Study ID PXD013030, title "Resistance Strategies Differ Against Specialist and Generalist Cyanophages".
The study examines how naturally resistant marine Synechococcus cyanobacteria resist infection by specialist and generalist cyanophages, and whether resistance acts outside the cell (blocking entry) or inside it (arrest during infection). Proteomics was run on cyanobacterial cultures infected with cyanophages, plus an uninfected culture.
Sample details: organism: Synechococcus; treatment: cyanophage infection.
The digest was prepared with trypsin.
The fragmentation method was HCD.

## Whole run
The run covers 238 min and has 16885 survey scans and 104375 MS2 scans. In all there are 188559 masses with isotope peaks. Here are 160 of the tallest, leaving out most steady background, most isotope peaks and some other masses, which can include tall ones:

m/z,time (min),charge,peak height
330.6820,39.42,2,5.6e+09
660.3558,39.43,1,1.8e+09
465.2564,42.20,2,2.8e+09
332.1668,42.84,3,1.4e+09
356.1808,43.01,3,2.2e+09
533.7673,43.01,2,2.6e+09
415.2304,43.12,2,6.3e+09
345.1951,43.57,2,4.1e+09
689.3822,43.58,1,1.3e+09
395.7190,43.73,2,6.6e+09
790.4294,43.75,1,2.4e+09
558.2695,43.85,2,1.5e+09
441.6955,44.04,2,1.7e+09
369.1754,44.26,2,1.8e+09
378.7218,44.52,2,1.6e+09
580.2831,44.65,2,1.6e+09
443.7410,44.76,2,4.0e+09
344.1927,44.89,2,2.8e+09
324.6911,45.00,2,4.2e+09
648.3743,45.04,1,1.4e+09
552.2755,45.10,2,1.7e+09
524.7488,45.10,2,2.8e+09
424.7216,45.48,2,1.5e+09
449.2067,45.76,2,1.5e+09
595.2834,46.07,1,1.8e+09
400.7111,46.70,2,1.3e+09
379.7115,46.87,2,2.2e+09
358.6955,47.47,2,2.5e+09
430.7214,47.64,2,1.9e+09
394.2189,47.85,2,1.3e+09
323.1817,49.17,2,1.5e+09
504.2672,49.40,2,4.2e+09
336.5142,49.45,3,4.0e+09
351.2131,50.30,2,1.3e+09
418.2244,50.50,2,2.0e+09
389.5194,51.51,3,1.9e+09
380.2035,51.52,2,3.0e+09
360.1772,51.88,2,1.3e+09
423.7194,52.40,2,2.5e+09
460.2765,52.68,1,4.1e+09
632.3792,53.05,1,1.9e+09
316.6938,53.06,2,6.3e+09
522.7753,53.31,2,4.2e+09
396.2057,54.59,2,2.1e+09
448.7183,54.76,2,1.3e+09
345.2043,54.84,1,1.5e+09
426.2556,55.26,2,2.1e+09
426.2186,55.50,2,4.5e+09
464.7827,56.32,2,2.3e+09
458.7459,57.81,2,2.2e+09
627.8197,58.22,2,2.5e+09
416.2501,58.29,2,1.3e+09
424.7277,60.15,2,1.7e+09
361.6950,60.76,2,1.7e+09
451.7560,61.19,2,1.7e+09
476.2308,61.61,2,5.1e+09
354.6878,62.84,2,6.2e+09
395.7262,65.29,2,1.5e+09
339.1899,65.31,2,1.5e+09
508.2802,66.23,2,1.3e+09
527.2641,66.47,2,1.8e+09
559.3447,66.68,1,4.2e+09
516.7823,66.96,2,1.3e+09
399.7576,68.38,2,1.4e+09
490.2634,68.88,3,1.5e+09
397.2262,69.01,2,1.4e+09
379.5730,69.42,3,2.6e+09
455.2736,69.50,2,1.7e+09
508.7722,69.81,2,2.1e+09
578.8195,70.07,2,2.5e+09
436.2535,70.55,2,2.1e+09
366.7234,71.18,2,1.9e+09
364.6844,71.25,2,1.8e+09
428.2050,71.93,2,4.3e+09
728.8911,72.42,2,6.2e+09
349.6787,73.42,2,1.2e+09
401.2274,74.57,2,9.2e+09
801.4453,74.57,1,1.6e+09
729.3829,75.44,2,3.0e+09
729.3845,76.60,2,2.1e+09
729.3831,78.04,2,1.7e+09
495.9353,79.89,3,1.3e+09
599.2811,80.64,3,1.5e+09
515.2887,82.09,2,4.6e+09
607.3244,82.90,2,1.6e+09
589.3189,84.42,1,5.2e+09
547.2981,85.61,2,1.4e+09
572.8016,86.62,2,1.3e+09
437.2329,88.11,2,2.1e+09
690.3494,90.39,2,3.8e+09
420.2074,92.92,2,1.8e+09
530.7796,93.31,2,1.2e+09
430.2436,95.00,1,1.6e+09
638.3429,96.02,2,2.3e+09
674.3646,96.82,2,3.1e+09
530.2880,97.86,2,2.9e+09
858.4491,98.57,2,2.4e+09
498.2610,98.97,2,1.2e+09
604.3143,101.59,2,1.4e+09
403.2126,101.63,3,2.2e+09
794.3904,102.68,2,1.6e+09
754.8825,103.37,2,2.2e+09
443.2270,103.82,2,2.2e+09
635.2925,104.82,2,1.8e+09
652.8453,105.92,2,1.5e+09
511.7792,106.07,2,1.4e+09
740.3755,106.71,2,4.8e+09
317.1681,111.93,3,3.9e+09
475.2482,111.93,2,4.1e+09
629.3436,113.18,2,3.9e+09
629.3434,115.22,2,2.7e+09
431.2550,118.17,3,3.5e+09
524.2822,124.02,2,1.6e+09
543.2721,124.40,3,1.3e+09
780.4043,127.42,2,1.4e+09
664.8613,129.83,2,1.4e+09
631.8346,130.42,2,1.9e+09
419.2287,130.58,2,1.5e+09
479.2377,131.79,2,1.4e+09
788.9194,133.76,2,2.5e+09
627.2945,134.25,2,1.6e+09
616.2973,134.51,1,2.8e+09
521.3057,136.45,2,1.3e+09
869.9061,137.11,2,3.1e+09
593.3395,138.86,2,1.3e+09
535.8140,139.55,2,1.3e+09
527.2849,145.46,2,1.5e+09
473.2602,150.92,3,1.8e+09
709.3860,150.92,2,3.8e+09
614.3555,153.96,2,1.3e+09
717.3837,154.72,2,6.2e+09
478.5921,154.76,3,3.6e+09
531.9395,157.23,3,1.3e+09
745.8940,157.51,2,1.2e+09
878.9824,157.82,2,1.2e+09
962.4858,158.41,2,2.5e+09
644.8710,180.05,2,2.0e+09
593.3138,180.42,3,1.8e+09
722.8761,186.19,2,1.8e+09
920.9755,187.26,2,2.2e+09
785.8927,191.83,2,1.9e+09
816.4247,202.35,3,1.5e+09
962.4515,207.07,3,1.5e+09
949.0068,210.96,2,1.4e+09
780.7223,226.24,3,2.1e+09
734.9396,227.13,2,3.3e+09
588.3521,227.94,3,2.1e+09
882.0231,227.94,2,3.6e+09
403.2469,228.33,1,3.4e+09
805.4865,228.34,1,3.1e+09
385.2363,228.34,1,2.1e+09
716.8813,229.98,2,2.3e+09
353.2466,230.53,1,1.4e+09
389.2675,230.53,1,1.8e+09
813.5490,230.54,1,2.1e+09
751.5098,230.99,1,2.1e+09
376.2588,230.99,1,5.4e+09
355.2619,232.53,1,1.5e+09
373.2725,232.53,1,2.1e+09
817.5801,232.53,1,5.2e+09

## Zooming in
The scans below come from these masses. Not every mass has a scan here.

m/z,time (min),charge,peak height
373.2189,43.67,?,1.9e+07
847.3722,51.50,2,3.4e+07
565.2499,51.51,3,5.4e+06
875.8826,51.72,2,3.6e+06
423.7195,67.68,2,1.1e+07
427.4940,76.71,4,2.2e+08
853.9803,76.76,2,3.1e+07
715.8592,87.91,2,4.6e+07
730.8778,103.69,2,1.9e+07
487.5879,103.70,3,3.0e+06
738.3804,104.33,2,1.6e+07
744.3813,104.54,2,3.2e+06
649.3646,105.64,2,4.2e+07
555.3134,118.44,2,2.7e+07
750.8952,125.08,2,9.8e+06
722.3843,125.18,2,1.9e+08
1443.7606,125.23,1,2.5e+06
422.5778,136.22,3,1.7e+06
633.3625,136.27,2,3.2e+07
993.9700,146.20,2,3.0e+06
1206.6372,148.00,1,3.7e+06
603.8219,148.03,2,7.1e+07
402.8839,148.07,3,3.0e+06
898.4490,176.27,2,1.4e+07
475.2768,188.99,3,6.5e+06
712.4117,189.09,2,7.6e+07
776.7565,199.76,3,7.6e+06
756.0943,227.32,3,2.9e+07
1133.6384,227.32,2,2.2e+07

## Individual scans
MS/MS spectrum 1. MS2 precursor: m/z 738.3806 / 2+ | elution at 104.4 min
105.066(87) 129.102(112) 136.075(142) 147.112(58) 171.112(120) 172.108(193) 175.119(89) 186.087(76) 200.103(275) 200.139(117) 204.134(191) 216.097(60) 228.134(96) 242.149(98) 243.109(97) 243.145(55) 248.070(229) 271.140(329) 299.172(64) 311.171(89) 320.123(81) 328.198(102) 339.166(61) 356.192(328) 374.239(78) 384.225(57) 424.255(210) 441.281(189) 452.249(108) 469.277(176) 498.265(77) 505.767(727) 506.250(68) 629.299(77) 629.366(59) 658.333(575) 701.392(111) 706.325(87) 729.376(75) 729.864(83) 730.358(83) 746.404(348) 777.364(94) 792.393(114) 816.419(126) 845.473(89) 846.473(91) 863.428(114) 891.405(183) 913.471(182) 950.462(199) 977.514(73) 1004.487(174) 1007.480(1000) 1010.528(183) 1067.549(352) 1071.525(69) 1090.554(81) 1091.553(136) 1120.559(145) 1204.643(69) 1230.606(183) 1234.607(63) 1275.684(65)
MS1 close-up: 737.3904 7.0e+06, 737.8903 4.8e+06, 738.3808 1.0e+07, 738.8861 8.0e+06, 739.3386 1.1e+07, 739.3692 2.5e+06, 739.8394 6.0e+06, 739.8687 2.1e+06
First choice: LGANIGSAM[+31.9898]GPTGLGK
Reliability: probable, 90%
Peaks accounted for: y11 1007.480; b4 356.192; y10 950.462; y2 204.134; a5 441.281; b5 469.277; y12 1120.559; b2 171.112; y8 792.393; y9 863.428; y1-18 129.102; b5-17 452.249; a4 328.198; b3 242.149; internal-GAN 243.109; internal-GLG 228.134; precursor-17^2+ 729.864; y4 374.239; precursor-18^2+ 729.376; internal-ANI 299.172; y13 1234.607; b4-17 339.166; internal-GSA 216.097; y7 629.366; y1 147.112

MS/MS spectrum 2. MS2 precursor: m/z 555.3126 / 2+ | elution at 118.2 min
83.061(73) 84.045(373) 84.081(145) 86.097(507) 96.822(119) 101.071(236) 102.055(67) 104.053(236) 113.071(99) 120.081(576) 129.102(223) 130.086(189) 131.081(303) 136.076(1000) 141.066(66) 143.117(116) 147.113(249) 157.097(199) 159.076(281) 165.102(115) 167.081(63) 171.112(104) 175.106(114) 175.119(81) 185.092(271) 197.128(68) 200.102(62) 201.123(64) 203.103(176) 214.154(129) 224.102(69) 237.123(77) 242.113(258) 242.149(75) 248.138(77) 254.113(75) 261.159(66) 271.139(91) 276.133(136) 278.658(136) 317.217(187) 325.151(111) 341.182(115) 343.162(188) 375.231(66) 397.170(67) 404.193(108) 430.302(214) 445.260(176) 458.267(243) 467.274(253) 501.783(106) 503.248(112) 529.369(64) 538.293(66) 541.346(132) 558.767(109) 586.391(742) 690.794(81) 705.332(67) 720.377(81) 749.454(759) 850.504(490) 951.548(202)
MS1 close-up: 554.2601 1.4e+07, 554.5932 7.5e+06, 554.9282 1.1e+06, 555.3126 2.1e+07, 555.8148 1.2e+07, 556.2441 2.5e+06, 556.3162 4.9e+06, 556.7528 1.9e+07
First choice: ASTTYGVLGIK
Reliability: secure, 99%
Peaks accounted for: immonium Y 136.076; y7 749.454; y6 586.391; immonium L/I 86.097; y8 850.504; a2 131.081; b2 159.076; internal-TT-18 185.092; b3-18 242.113; y9-18^2+ 467.274; y1 147.113; y1-18 129.102; y4 430.302; y9 951.548; internal-GV 157.097; y1-17 130.086; b4-18 343.162; y3 317.217; internal-TT 203.103; immonium K-17 84.081; internal-LG-28 143.117; internal-TT-28 175.106; internal-LG 171.112; b2-18 141.066; y7^2+ 375.231; y5 529.369

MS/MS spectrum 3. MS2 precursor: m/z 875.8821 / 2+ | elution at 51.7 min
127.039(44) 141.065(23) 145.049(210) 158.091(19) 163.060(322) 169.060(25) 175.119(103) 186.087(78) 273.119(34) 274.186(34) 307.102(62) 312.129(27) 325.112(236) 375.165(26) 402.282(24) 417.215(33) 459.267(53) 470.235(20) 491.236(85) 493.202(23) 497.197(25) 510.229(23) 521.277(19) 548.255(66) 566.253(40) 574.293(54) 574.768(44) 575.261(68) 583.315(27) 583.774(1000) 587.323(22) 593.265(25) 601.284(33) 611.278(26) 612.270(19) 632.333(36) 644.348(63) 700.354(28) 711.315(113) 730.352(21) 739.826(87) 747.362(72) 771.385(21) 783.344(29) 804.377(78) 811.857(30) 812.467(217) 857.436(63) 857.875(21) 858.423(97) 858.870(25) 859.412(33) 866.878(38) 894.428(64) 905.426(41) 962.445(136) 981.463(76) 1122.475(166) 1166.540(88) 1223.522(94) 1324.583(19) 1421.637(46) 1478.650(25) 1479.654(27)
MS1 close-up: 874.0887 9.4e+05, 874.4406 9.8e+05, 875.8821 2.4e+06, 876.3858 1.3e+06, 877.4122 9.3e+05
First choice: [+57.0215]-AGSGPTTC[+57.0215]GTC[+57.0215]GGAGQVR
Reliability: favoured, 75%
Other possibilities: something else [outside chance, 25%]
Peaks accounted for: y11 1122.475; y10 962.445; y14^2+ 711.315; y1 175.119; y12 1223.522; y15^2+ 739.826; y8 804.377; b2 186.087; y7 644.348; y4 459.267; y14 1421.637; y9 905.426; precursor-18^2+ 866.878; y2 274.186; b3 273.119; y17^2+ 811.857; y16^2+ 783.344; b4-18 312.129; y15 iso1 1479.654; b7-18 611.278; y15 1478.650; b6-18 510.229; y6 587.323; y12^2+ 612.270; y13 1324.583; a2 158.091

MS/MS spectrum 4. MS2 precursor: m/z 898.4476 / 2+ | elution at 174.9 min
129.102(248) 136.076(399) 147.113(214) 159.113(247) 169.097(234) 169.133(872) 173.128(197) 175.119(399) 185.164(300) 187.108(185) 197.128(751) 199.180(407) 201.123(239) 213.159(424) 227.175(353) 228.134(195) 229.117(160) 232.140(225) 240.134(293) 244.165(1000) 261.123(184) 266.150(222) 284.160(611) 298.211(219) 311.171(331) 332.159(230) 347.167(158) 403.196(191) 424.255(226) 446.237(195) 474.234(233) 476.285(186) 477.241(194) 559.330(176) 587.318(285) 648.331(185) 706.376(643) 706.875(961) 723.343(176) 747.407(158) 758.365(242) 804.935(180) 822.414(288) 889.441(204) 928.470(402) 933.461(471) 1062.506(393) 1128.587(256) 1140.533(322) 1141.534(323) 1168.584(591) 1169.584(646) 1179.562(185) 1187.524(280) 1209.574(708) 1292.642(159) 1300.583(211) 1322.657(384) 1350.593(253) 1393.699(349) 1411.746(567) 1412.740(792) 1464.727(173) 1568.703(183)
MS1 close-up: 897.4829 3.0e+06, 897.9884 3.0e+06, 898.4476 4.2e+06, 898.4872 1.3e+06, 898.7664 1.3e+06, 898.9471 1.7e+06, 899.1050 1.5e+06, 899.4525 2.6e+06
First choice: YPAAALFEGEVGDVTTR
Reliability: secure, 99%
Peaks accounted for: y11 1209.574; y9 933.461; y1 175.119; immonium Y 136.076; y10 1062.506; y12 1322.657; y13 1393.699; internal-PAAA 311.171; internal-PAA 240.134; b6 587.318; b5 474.234; b3 332.159; internal-PAAAL 424.255; precursor-18^2+ 889.441; a5 446.237; b4 403.196; y4 476.285; y6 648.331; b2 261.123; y14 1464.727; y7 747.407
Apparently also in the isolation window: SVPVPSVSLGLGNDLDPK, 2+, precursor 897.49. Ions: y1 147.113; b2 187.108; y2 244.165; b3 284.160; y7 758.365; y9 928.470; y11 1128.587; y14 1411.746

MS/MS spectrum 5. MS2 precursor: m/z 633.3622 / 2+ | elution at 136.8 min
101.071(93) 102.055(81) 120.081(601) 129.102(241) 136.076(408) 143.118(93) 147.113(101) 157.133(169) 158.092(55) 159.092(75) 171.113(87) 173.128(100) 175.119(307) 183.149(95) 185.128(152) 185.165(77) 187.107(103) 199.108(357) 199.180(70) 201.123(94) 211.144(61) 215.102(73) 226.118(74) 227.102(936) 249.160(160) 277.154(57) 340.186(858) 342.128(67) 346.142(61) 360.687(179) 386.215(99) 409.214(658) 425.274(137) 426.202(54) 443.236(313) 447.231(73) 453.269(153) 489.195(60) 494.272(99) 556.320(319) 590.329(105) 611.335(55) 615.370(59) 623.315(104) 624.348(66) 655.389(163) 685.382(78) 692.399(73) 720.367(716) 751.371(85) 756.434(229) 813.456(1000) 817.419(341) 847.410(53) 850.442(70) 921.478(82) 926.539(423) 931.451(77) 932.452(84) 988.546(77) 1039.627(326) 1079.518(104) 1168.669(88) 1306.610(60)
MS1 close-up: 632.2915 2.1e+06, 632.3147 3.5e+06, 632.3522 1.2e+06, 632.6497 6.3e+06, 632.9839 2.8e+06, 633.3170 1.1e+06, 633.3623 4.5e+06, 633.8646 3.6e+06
First choice: PELIGTVIGPGGR
Reliability: secure, 99%
Peaks accounted for: y9 813.456; b2 227.102; b3 340.186; y10 926.539; a2 199.108; y11 1039.627; y6 556.320; y5 443.236; y1 175.119; y8 756.434; y7 655.389; b4 453.269; a4 425.274; internal-TV-28 173.128; y4 386.215; internal-TV 201.123; internal-IG-28 143.118; y12 1168.669; internal-IG 171.113; immonium E 102.055; b7-18 692.399; y1-17 158.092; b6 611.335

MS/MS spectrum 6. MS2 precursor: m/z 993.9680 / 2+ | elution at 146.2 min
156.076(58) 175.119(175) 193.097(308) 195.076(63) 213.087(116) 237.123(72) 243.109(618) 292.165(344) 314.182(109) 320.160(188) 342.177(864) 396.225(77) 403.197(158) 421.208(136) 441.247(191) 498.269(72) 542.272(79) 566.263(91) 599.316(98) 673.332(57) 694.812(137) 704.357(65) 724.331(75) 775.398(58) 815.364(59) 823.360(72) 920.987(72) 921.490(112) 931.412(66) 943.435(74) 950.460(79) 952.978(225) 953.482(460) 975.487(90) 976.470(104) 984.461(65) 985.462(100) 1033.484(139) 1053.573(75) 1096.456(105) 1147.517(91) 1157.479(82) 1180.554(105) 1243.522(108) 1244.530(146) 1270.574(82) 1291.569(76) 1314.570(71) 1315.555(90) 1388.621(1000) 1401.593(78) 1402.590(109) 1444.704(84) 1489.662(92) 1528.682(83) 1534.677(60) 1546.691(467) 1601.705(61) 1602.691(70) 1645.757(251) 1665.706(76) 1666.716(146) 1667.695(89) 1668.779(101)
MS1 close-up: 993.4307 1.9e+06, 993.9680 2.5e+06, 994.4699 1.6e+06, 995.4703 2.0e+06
First choice: [+57.0215]-ANVVGTPGSGFGASGEGYFR
Reliability: favoured, 75%
Other possibilities: something else [outside chance, 25%]
Peaks accounted for: y14 1388.621; b3 342.177; b2 243.109; y16 1546.691; y17 1645.757; b4 441.247; y1 175.119; y14^2+ 694.812; a3 314.182; precursor-17^2+ 985.462; b6 599.316; y15 1489.662; y11 1147.517; y16-18 1528.682; y4 542.272; y13 1291.569; y9 943.435; b5 498.269; y7 815.364

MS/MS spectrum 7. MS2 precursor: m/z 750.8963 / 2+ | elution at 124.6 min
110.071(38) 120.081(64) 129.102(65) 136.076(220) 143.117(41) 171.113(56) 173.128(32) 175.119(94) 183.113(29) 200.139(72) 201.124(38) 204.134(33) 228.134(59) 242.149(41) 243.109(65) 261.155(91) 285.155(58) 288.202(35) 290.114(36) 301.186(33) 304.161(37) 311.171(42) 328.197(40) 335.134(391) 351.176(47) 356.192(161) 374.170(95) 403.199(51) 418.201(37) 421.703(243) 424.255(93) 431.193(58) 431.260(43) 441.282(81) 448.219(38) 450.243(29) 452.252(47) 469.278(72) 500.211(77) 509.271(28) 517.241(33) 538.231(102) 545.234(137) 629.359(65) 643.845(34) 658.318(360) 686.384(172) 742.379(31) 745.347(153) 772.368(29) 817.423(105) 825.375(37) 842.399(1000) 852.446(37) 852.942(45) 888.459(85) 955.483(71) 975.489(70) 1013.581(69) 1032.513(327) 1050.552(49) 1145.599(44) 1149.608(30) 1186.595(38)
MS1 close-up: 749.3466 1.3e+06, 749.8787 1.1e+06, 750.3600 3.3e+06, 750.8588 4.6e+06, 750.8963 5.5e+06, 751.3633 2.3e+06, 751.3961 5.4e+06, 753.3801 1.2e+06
First choice: unassigned

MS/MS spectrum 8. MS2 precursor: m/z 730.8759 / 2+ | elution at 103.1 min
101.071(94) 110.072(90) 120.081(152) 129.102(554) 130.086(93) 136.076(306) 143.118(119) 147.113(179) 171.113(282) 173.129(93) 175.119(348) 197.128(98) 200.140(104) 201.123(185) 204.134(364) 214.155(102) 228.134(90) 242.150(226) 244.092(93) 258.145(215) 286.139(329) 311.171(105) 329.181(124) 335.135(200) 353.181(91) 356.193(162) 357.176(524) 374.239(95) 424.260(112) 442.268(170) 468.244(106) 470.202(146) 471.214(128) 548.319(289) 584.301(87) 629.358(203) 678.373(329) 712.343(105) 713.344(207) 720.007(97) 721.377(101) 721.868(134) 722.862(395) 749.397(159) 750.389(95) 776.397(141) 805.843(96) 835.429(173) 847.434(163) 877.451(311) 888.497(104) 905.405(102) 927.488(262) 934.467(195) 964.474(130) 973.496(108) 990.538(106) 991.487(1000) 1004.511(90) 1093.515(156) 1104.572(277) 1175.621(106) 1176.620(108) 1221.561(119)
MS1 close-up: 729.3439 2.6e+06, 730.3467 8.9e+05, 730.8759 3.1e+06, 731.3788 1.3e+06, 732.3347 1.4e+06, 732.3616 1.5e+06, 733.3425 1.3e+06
Compared with scan 1, this peptide measures about 15.01 Da lighter. The peaks in common include that scan's b2, b3, y1, y2, y4 and y7.
First choice: LGAN[+0.9840]IGSAM[+15.9949]GPTGLGK
Reliability: probable, 95%
Peaks accounted for: y11 991.487; y1-18 129.102; b4 357.176; y2 204.134; internal-N[+0.9840]IG 286.139; b2 171.113; y12 1104.572; y11-64 927.488; b3 242.150; internal-IGS 258.145; y7 629.358; y10 934.467; y1 147.113; y9 847.434; y8 776.397; precursor-18^2+ 721.868; a4 329.181; a2 143.118; a3 214.155; y4 374.239; internal-GAN[+0.9840] 244.092; y1-17 130.086; internal-GLG 228.134

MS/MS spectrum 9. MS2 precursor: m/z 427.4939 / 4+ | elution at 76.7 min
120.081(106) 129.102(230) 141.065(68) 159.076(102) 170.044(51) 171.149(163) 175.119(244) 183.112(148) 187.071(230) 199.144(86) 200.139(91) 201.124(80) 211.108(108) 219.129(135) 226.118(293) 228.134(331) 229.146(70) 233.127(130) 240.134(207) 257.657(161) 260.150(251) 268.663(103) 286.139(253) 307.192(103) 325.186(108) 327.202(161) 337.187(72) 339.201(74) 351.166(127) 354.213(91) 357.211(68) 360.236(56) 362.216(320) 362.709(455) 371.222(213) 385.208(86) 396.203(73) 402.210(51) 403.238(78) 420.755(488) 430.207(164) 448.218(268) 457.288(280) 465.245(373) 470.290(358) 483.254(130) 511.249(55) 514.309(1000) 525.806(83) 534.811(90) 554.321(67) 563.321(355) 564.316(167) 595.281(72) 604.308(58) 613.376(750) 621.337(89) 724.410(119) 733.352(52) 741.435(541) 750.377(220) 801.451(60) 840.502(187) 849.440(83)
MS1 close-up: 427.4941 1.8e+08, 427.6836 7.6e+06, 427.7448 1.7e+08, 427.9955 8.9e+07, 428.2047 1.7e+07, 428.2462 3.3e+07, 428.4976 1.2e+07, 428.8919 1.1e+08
First choice: EKPQVGEVVQVGPGKR
Reliability: secure, 99%
Peaks accounted for: y5 514.309; y6 613.376; y7 741.435; y8^2+ 420.755; y7-17^2+ 362.709; b4-18 465.245; y9^2+ 470.290; y11^2+ 563.321; internal-QV 228.134; internal-PQ 226.118; y4 457.288; internal-VGE 286.139; y1 175.119; internal-GE 187.071; b7-18 750.377; y7^2+ 371.222; b2-18 240.134; y8 840.502; b5-18 564.316; internal-VV-28 171.149; y5^2+ 257.657; a3 327.202; b4 483.254; b4-18^2+ 233.127; y7-17 724.410; internal-PQV 325.186; y6^2+ 307.192; internal-GE-28 159.076; internal-QV-28 200.139; internal-KPQ 354.213; y10^2+ 534.811; b6-18 621.337; internal-VV 199.144; internal-VGEV 385.208; y10-18^2+ 525.806; b8-18 849.440; b3-18 337.187; y4^2+ 229.146; y11-18^2+ 554.321; y3 360.236; internal-PQVGE 511.249

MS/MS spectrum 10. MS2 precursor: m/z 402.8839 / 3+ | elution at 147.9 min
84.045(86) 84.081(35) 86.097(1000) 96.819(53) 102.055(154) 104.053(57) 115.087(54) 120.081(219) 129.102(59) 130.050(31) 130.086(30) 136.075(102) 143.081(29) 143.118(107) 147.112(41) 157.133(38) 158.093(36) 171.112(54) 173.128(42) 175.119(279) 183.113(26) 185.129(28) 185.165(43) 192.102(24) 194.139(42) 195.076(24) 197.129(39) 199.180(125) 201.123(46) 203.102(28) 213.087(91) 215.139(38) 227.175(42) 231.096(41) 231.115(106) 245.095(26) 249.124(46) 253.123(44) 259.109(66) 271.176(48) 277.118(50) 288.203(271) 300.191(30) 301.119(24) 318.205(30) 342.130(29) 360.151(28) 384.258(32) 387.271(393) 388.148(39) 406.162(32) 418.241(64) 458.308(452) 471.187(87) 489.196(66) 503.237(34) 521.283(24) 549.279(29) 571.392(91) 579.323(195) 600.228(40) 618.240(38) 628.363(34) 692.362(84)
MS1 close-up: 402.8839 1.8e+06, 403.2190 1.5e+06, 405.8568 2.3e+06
First choice: EFETELAVIR
Reliability: secure, 99%
Peaks accounted for: immonium L/I 86.097; y4 458.308; y3 387.271; y1 175.119; y2 288.203; immonium F 120.081; a1 102.055; internal-AV-28 143.118; y5 571.392; internal-ET-18 213.087; immonium E-18 84.045; b4-18 489.196; b2-18 259.109; internal-AV 171.112; b2 277.118; y2-17 271.176; a2 249.124; y3^2+ 194.139; internal-ET 231.096; b3-18 388.148; internal-LA-28 157.133; b5-18 618.240; y1-17 158.093; b3 406.162; internal-ET-28 203.102; internal-LA 185.129

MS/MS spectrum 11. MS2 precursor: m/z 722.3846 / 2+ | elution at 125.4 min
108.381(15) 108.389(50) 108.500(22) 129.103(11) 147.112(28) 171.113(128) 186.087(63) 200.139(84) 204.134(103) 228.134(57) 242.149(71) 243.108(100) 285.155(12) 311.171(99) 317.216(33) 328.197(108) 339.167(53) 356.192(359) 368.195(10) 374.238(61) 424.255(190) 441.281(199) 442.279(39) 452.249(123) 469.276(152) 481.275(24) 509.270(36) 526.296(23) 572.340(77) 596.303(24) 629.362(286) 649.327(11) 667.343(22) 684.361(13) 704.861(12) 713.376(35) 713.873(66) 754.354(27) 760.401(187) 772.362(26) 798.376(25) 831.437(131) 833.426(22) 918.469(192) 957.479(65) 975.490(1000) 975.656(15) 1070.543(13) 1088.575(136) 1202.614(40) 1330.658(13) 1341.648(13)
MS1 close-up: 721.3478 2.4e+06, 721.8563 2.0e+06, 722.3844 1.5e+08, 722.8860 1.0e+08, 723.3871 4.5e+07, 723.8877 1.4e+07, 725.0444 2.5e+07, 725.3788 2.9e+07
Relative to scan 1, the neutral mass is about 31.99 Da lighter. Recurring here: that scan's b2, b3, b4, b5, y1, y2, y4 and y7. Moved by the same mass: that scan's y8 to 760.401, y9 to 831.437, y10 to 918.469, y11 to 975.490, y12 to 1088.575.
First choice: LGANIGSAMGPTGLGK
Reliability: secure, 99%
Peaks accounted for: y11 975.490; b4 356.192; y7 629.362; a5 441.281; y10 918.469; y8 760.401; b5 469.276; y12 1088.575; y9 831.437; b2 171.113; b5-17 452.249; a4 328.197; y2 204.134; internal-GAN 243.108; internal-NI-28 200.139; y6 572.340; b3 242.149; precursor-17^2+ 713.873; y11-18 957.479; internal-AN 186.087; y4 374.238; internal-NI 228.134; b4-17 339.167; y13 1202.614; b6-17 509.270; precursor-18^2+ 713.376; y3 317.216; y1 147.112; b9-17 798.376; b7-17 596.303; b6 526.296; b8-17 667.343; b8 684.361; internal-NIG 285.155; y1-18 129.103

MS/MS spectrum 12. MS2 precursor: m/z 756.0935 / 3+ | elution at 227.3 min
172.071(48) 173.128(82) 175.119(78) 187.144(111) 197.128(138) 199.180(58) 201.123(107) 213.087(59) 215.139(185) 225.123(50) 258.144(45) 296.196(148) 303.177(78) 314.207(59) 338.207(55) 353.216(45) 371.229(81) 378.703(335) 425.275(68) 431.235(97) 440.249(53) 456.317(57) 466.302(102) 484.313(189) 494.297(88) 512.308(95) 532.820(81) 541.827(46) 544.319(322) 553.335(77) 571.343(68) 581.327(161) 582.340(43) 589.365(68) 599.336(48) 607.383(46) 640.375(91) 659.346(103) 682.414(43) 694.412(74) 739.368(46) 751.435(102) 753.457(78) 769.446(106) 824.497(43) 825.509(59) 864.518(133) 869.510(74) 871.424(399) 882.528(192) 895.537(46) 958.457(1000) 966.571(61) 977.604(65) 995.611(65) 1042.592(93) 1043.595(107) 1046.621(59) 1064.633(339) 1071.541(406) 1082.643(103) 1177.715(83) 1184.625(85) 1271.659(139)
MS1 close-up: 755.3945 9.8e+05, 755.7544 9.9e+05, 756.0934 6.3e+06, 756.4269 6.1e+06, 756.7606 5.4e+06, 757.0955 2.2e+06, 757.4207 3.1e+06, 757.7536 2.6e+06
First choice: LTVGLSPTLLSLLSDPDLQQR
Reliability: secure, 99%
Peaks accounted for: y8 958.457; y9 1071.541; y7 871.424; b11-18 1064.633; y6^2+ 378.703; y4 544.319; b9 882.528; b5 484.313; b2 215.139; b3-18 296.196; y11 1271.659; b2-18 197.128; b9-18 864.518; a2 187.144; internal-TV 201.123; b8 769.446; b11 1082.643; y5 659.346; b5-18 466.302; b8-18 751.435; y3 431.235; internal-PTLLS 512.308; y10 1184.625; b12-18 1177.715; internal-TV-28 173.128; b4 371.229; y1 175.119; y2 303.177; b6-18 553.335; b6 571.343; internal-PTLL 425.275; b10 995.611; b10-18 977.604; internal-DP 213.087; b3 314.207; a5 456.317; y6-17 739.368; b4-18 353.216; internal-TVG 258.144

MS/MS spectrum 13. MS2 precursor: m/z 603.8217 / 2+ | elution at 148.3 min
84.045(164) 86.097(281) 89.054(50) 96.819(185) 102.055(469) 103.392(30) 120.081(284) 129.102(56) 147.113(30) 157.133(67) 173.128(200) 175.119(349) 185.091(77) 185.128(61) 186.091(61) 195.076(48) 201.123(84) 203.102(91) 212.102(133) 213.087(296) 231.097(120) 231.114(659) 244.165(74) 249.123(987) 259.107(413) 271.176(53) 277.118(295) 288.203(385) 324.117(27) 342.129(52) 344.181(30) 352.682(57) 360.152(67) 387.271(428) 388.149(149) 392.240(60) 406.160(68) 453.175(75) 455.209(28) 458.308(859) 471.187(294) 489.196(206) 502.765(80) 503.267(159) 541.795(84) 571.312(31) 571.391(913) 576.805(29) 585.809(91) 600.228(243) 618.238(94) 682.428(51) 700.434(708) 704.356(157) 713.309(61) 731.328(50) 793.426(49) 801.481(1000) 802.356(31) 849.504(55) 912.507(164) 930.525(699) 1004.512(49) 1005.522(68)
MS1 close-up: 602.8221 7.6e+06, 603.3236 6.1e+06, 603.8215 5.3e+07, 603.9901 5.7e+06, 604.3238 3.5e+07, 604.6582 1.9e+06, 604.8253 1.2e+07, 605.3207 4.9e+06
The same neutral mass as scan 10, in a different charge state and at about the same time. Recurring here: scan 10's b2, b3, y1, y2, y3, y4 and y5.
First choice: EFETELAVIR
Reliability: secure, 99%
Peaks accounted for: y7 801.481; a2 249.123; y5 571.391; y4 458.308; y6 700.434; y8 930.525; a1 102.055; y3 387.271; b2-18 259.107; y2 288.203; y1 175.119; internal-ET-18 213.087; b2 277.118; immonium F 120.081; immonium L/I 86.097; b4-18 489.196; immonium E-18 84.045; y8-18 912.507; b3-18 388.149; internal-ET 231.097; b5-18 618.238; internal-ET-28 203.102; b3 406.160; internal-LA-28 157.133; internal-LA 185.128; y7-18^2+ 392.240; y2-17 271.176; y6-18 682.428; b6-18 731.328; b7-18 802.356; internal-TEL 344.181

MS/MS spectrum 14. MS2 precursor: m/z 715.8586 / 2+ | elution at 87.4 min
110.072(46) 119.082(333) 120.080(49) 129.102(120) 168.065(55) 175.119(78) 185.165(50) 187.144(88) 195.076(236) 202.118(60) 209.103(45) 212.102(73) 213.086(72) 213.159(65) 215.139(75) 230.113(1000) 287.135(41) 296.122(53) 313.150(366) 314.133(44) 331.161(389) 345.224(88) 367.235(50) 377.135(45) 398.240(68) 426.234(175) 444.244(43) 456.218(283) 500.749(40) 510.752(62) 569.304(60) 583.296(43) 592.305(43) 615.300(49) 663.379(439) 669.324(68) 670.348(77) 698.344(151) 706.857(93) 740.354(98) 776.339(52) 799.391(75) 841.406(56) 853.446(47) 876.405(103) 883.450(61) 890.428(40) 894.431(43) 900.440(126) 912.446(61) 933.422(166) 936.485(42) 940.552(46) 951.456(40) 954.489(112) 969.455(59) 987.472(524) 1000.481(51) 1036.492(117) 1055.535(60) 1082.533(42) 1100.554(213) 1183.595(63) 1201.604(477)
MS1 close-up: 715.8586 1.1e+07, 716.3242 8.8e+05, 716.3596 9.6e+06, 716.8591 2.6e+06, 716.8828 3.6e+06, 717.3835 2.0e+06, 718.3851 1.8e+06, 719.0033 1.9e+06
First choice: TQTISTETIHATAG
Reliability: secure, 99%
Peaks accounted for: b2 230.113; y10 987.472; y12 1201.604; b3 331.161; b3-18 313.150; y5 456.218; y11 1100.554; b4-18 426.234; y9 900.440; precursor-18^2+ 706.857; internal-TI-28 187.144; y7 670.348; internal-TI 215.139; y8 799.391; b2-18 212.102; b2-17 213.086; b11 1183.595; y6 569.304; a2 202.118; y10-18 969.455; b6-17 615.300; immonium H 110.072; internal-HA 209.103; b3-17 314.133; b11^2+ 592.305; b11-18^2+ 583.296; b4 444.244

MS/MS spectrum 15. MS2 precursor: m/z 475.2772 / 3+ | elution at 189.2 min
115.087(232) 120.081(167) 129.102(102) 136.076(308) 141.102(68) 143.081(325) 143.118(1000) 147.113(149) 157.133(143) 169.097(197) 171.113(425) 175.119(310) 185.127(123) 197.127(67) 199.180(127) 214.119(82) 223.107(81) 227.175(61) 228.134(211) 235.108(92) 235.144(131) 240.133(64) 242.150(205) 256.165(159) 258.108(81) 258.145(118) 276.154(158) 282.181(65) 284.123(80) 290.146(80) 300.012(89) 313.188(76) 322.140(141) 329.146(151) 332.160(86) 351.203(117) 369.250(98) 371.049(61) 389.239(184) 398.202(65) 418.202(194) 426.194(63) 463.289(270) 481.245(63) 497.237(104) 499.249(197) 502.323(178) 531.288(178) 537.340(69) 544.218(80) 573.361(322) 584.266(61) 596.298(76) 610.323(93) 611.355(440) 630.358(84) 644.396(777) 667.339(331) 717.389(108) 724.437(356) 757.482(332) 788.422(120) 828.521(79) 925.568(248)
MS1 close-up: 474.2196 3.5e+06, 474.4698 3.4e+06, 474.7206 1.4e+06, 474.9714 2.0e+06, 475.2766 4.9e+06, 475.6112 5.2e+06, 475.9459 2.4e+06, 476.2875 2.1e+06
First choice: GLAAADPAIAALIEK
Reliability: secure, 99%
Peaks accounted for: a2 143.118; y6 644.396; b2 171.113; y7 757.482; b8 667.339; internal-AA 143.081; y5 573.361; y9^2+ 463.289; y9 925.568; internal-AA-28 115.087; b3 242.150; b6 499.249; internal-PA 169.097; y3 389.239; y4 502.323; internal-LAA 256.165; y2 276.154; internal-AAAD 329.146; y1 147.113; internal-LA-28 157.133; internal-LI-28 199.180; internal-LA 185.127; y2-18 258.145; y1-18 129.102; internal-IAAL 369.250; internal-AAA 214.119; internal-AAD 258.108; internal-ADP 284.123; y8 828.521; b7 596.298; b4 313.188; internal-PAIAAL 537.340; internal-PA-28 141.102; internal-PAI 282.181; b6-18 481.245; internal-LI 227.175

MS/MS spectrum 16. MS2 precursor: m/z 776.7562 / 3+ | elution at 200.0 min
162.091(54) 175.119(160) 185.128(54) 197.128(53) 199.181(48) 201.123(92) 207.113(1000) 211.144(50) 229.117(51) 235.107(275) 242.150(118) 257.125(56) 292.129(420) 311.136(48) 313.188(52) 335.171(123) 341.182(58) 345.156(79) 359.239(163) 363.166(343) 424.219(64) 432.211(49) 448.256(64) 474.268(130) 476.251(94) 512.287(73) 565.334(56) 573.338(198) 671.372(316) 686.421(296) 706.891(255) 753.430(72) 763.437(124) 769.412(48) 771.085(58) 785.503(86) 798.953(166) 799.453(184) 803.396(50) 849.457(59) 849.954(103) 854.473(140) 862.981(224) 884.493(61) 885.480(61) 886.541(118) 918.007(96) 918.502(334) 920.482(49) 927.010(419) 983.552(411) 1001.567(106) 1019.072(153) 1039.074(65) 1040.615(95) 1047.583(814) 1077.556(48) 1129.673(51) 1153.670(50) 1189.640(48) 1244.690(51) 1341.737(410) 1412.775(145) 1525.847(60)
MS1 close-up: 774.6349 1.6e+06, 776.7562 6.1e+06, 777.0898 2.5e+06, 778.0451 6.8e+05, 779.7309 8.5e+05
First choice: SFGAIQQALAPDKDTVLVDALR
Reliability: secure, 99%
Peaks accounted for: a2 207.113; y20^2+ 1047.583; b3 292.129; y17^2+ 927.010; y18^2+ 983.552; y12 1341.737; b4 363.166; y17-17^2+ 918.502; y12^2+ 671.372; y6 686.421; b2 235.107; y13^2+ 706.891; y16^2+ 862.981; y5 573.338; y15^2+ iso1 799.453; y15^2+ 798.953; y3 359.239; y1 175.119; y19^2+ 1019.072; y13 1412.775; y16-17^2+ 854.473; y4 474.268; y14^2+ 763.437; a4 335.171; internal-IQ 242.150; y8 886.541; y9 1001.567; y17-18^2+ 918.007; b5 476.251; internal-TV 201.123; b4-18 345.156; y20-17^2+ 1039.074; a5 448.256; y14 1525.847; internal-PDK 341.182; precursor-17^3+ 771.085; internal-QQ 257.125; y10^2+ 565.334; internal-AI 185.128; internal-AIQ 313.188; y11 1244.690; b8 803.396

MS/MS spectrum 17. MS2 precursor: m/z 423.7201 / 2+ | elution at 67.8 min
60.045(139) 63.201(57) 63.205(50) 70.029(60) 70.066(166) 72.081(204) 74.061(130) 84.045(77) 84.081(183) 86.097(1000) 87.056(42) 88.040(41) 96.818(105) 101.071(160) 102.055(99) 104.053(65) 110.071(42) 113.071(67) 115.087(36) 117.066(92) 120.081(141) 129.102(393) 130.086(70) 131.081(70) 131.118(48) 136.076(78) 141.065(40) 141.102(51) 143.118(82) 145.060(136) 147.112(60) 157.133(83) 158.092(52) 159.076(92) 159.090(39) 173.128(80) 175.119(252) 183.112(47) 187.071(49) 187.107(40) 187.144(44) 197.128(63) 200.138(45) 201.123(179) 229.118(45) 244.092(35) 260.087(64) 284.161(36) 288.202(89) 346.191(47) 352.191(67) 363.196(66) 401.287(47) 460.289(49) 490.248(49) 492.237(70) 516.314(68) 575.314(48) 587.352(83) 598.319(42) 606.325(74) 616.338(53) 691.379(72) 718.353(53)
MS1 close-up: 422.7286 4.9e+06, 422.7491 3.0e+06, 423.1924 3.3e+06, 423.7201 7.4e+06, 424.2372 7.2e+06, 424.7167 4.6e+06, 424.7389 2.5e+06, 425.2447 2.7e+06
First choice: SGDADLLR
Reliability: secure, 99%
Peaks accounted for: immonium L/I 86.097; y1 175.119; a1 60.045; b2 145.060; a2 117.066; y2 288.202; y5 587.352; y4 516.314; b3 260.087; y1-17 158.092; y3 401.287; immonium D 88.040; internal-GDA 244.092

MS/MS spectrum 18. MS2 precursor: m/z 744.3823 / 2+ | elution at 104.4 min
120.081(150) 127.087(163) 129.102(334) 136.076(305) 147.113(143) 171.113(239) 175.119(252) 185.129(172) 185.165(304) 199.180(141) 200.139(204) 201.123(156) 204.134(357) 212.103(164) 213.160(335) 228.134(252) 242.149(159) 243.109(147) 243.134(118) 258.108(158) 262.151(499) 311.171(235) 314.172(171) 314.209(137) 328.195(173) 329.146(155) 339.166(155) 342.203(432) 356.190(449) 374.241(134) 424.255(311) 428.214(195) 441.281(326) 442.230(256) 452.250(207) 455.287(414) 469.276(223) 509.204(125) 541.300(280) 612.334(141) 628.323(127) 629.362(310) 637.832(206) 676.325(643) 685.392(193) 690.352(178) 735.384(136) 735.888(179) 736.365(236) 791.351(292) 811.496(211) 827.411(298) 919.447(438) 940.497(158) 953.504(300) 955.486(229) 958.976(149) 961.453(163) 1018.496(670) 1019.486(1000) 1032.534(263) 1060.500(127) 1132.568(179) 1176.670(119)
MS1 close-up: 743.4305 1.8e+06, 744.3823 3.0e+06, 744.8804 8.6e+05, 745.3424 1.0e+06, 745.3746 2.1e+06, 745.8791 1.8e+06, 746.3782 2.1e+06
Compared with scan 8, the neutral mass is about 27.01 Da heavier. The peaks in common include that scan's b2, b3, y1, y2, y4 and y7.
First choice: LGANIGS[+27.9949]AM[+15.9949]GPTGLGK
Reliability: probable, 85%
Other possibilities: something else [outside chance, 15%]
Peaks accounted for: y11 1019.486; b4 356.190; y2 204.134; y1-18 129.102; a5 441.281; y7 629.362; internal-GLG 228.134; b2 171.113; y11-64 955.486; b5 469.276; b5-17 452.250; y12 1132.568; a4 328.195; b3 242.149; b4-17 339.166; internal-GAN 243.109; y1 147.113; y7-17 612.334; y4 374.241

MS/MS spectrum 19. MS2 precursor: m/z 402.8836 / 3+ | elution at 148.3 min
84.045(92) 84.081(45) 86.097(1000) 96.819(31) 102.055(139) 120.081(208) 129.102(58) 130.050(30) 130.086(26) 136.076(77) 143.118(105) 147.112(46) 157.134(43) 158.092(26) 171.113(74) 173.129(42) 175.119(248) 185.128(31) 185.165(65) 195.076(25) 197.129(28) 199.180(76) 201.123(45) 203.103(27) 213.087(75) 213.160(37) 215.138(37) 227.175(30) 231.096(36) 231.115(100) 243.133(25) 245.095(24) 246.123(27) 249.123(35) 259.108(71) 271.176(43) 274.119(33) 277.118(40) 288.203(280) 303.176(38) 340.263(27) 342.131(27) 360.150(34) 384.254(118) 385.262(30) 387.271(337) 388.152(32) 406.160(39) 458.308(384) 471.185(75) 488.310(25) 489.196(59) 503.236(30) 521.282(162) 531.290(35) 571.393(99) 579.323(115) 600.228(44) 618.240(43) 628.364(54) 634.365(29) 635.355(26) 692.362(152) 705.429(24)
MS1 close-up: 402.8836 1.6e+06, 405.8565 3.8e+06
The same neutral mass as scan 13, at another charge and at about the same time. The peaks in common include scan 13's b2, b3, y1, y2, y3, y4 and y5.
First choice: EFETELAVIR
Reliability: secure, 99%
Peaks accounted for: immonium L/I 86.097; y4 458.308; y3 387.271; y2 288.203; y1 175.119; immonium F 120.081; a1 102.055; internal-AV-28 143.118; y5 571.393; immonium E-18 84.045; internal-ET-18 213.087; internal-AV 171.113; b2-18 259.108; internal-VI-28 185.165; b4-18 489.196; b5-18 618.240; internal-LA-28 157.134; y2-17 271.176; b2 277.118; b3 406.160; internal-VI 213.160; internal-EL-28 215.138; internal-ET 231.096; a2 249.123; b3-18 388.152; internal-LA 185.128; internal-ET-28 203.103; y1-17 158.092; internal-EL 243.133

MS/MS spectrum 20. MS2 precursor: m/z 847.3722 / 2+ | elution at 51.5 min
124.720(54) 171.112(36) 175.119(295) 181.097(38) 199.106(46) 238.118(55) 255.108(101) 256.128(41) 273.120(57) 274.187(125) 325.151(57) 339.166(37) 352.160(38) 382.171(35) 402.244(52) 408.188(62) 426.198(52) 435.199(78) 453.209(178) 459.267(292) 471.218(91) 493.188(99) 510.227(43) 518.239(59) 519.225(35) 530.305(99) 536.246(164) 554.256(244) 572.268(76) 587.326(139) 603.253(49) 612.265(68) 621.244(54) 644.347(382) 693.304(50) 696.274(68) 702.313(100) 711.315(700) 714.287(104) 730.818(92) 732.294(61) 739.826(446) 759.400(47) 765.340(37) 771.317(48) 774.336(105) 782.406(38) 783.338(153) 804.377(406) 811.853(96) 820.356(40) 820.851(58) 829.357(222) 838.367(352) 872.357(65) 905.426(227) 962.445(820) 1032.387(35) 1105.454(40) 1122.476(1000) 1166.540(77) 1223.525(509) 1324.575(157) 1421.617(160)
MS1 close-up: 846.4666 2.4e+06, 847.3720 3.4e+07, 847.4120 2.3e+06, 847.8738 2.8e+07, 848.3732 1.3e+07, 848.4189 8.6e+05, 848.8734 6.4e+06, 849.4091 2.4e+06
First choice: AGSGPTTC[+57.0215]GTC[+57.0215]GGAGQVR
Reliability: secure, 99%
Peaks accounted for: y11 1122.476; y10 962.445; y14^2+ 711.315; y12 1223.525; y15^2+ 739.826; y8 804.377; y7 644.347; precursor-18^2+ 838.367; y1 175.119; y4 459.267; b7-18 554.256; y9 905.426; y14 1421.617; y13 1324.575; y16^2+ 783.338; y6 587.326; y2 274.187; y16-18^2+ 774.336; b8-18 714.287; b4-18 255.108; y14-18^2+ 702.313; y5 530.305; y17^2+ 811.853; y15-18^2+ 730.818; b6 471.218; b7 572.268; y12^2+ 612.265; b10-18 872.357; b8 732.294; b4 273.120; internal-GPT-18 238.118; y3 402.244; internal-PT 199.106; internal-GPT 256.128; y11-17 1105.454; b5-18 352.160; internal-PT-18 181.097; internal-PT-28 171.112; b11-18 1032.387

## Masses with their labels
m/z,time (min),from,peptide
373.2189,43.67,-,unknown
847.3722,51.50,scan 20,AGSGPTTC[+57.0215]GTC[+57.0215]GGAGQVR
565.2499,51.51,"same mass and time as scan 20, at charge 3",AGSGPTTC[+57.0215]GTC[+57.0215]GGAGQVR
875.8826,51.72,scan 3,[+57.0215]-AGSGPTTC[+57.0215]GTC[+57.0215]GGAGQVR (uncertain)
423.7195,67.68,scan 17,SGDADLLR
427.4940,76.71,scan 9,EKPQVGEVVQVGPGKR
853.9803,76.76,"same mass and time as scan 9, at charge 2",EKPQVGEVVQVGPGKR
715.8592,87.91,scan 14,TQTISTETIHATAG
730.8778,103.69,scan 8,LGAN[+0.9840]IGSAM[+15.9949]GPTGLGK
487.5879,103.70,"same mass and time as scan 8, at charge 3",LGAN[+0.9840]IGSAM[+15.9949]GPTGLGK
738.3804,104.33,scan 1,LGANIGSAM[+31.9898]GPTGLGK
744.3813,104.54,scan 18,LGANIGS[+27.9949]AM[+15.9949]GPTGLGK
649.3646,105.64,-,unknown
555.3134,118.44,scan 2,ASTTYGVLGIK
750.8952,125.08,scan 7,unknown
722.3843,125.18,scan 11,LGANIGSAMGPTGLGK
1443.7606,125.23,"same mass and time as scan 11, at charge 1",LGANIGSAMGPTGLGK
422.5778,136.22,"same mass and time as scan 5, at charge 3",PELIGTVIGPGGR
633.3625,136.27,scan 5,PELIGTVIGPGGR
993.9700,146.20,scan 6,[+57.0215]-ANVVGTPGSGFGASGEGYFR (uncertain)
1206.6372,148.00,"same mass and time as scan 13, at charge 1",EFETELAVIR
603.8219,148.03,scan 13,EFETELAVIR
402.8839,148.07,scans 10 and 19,EFETELAVIR
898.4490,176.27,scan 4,YPAAALFEGEVGDVTTR
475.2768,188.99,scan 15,GLAAADPAIAALIEK
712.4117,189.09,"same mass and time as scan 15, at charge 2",GLAAADPAIAALIEK
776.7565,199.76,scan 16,SFGAIQQALAPDKDTVLVDALR
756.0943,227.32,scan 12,LTVGLSPTLLSLLSDPDLQQR
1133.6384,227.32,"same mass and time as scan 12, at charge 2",LTVGLSPTLLSLLSDPDLQQR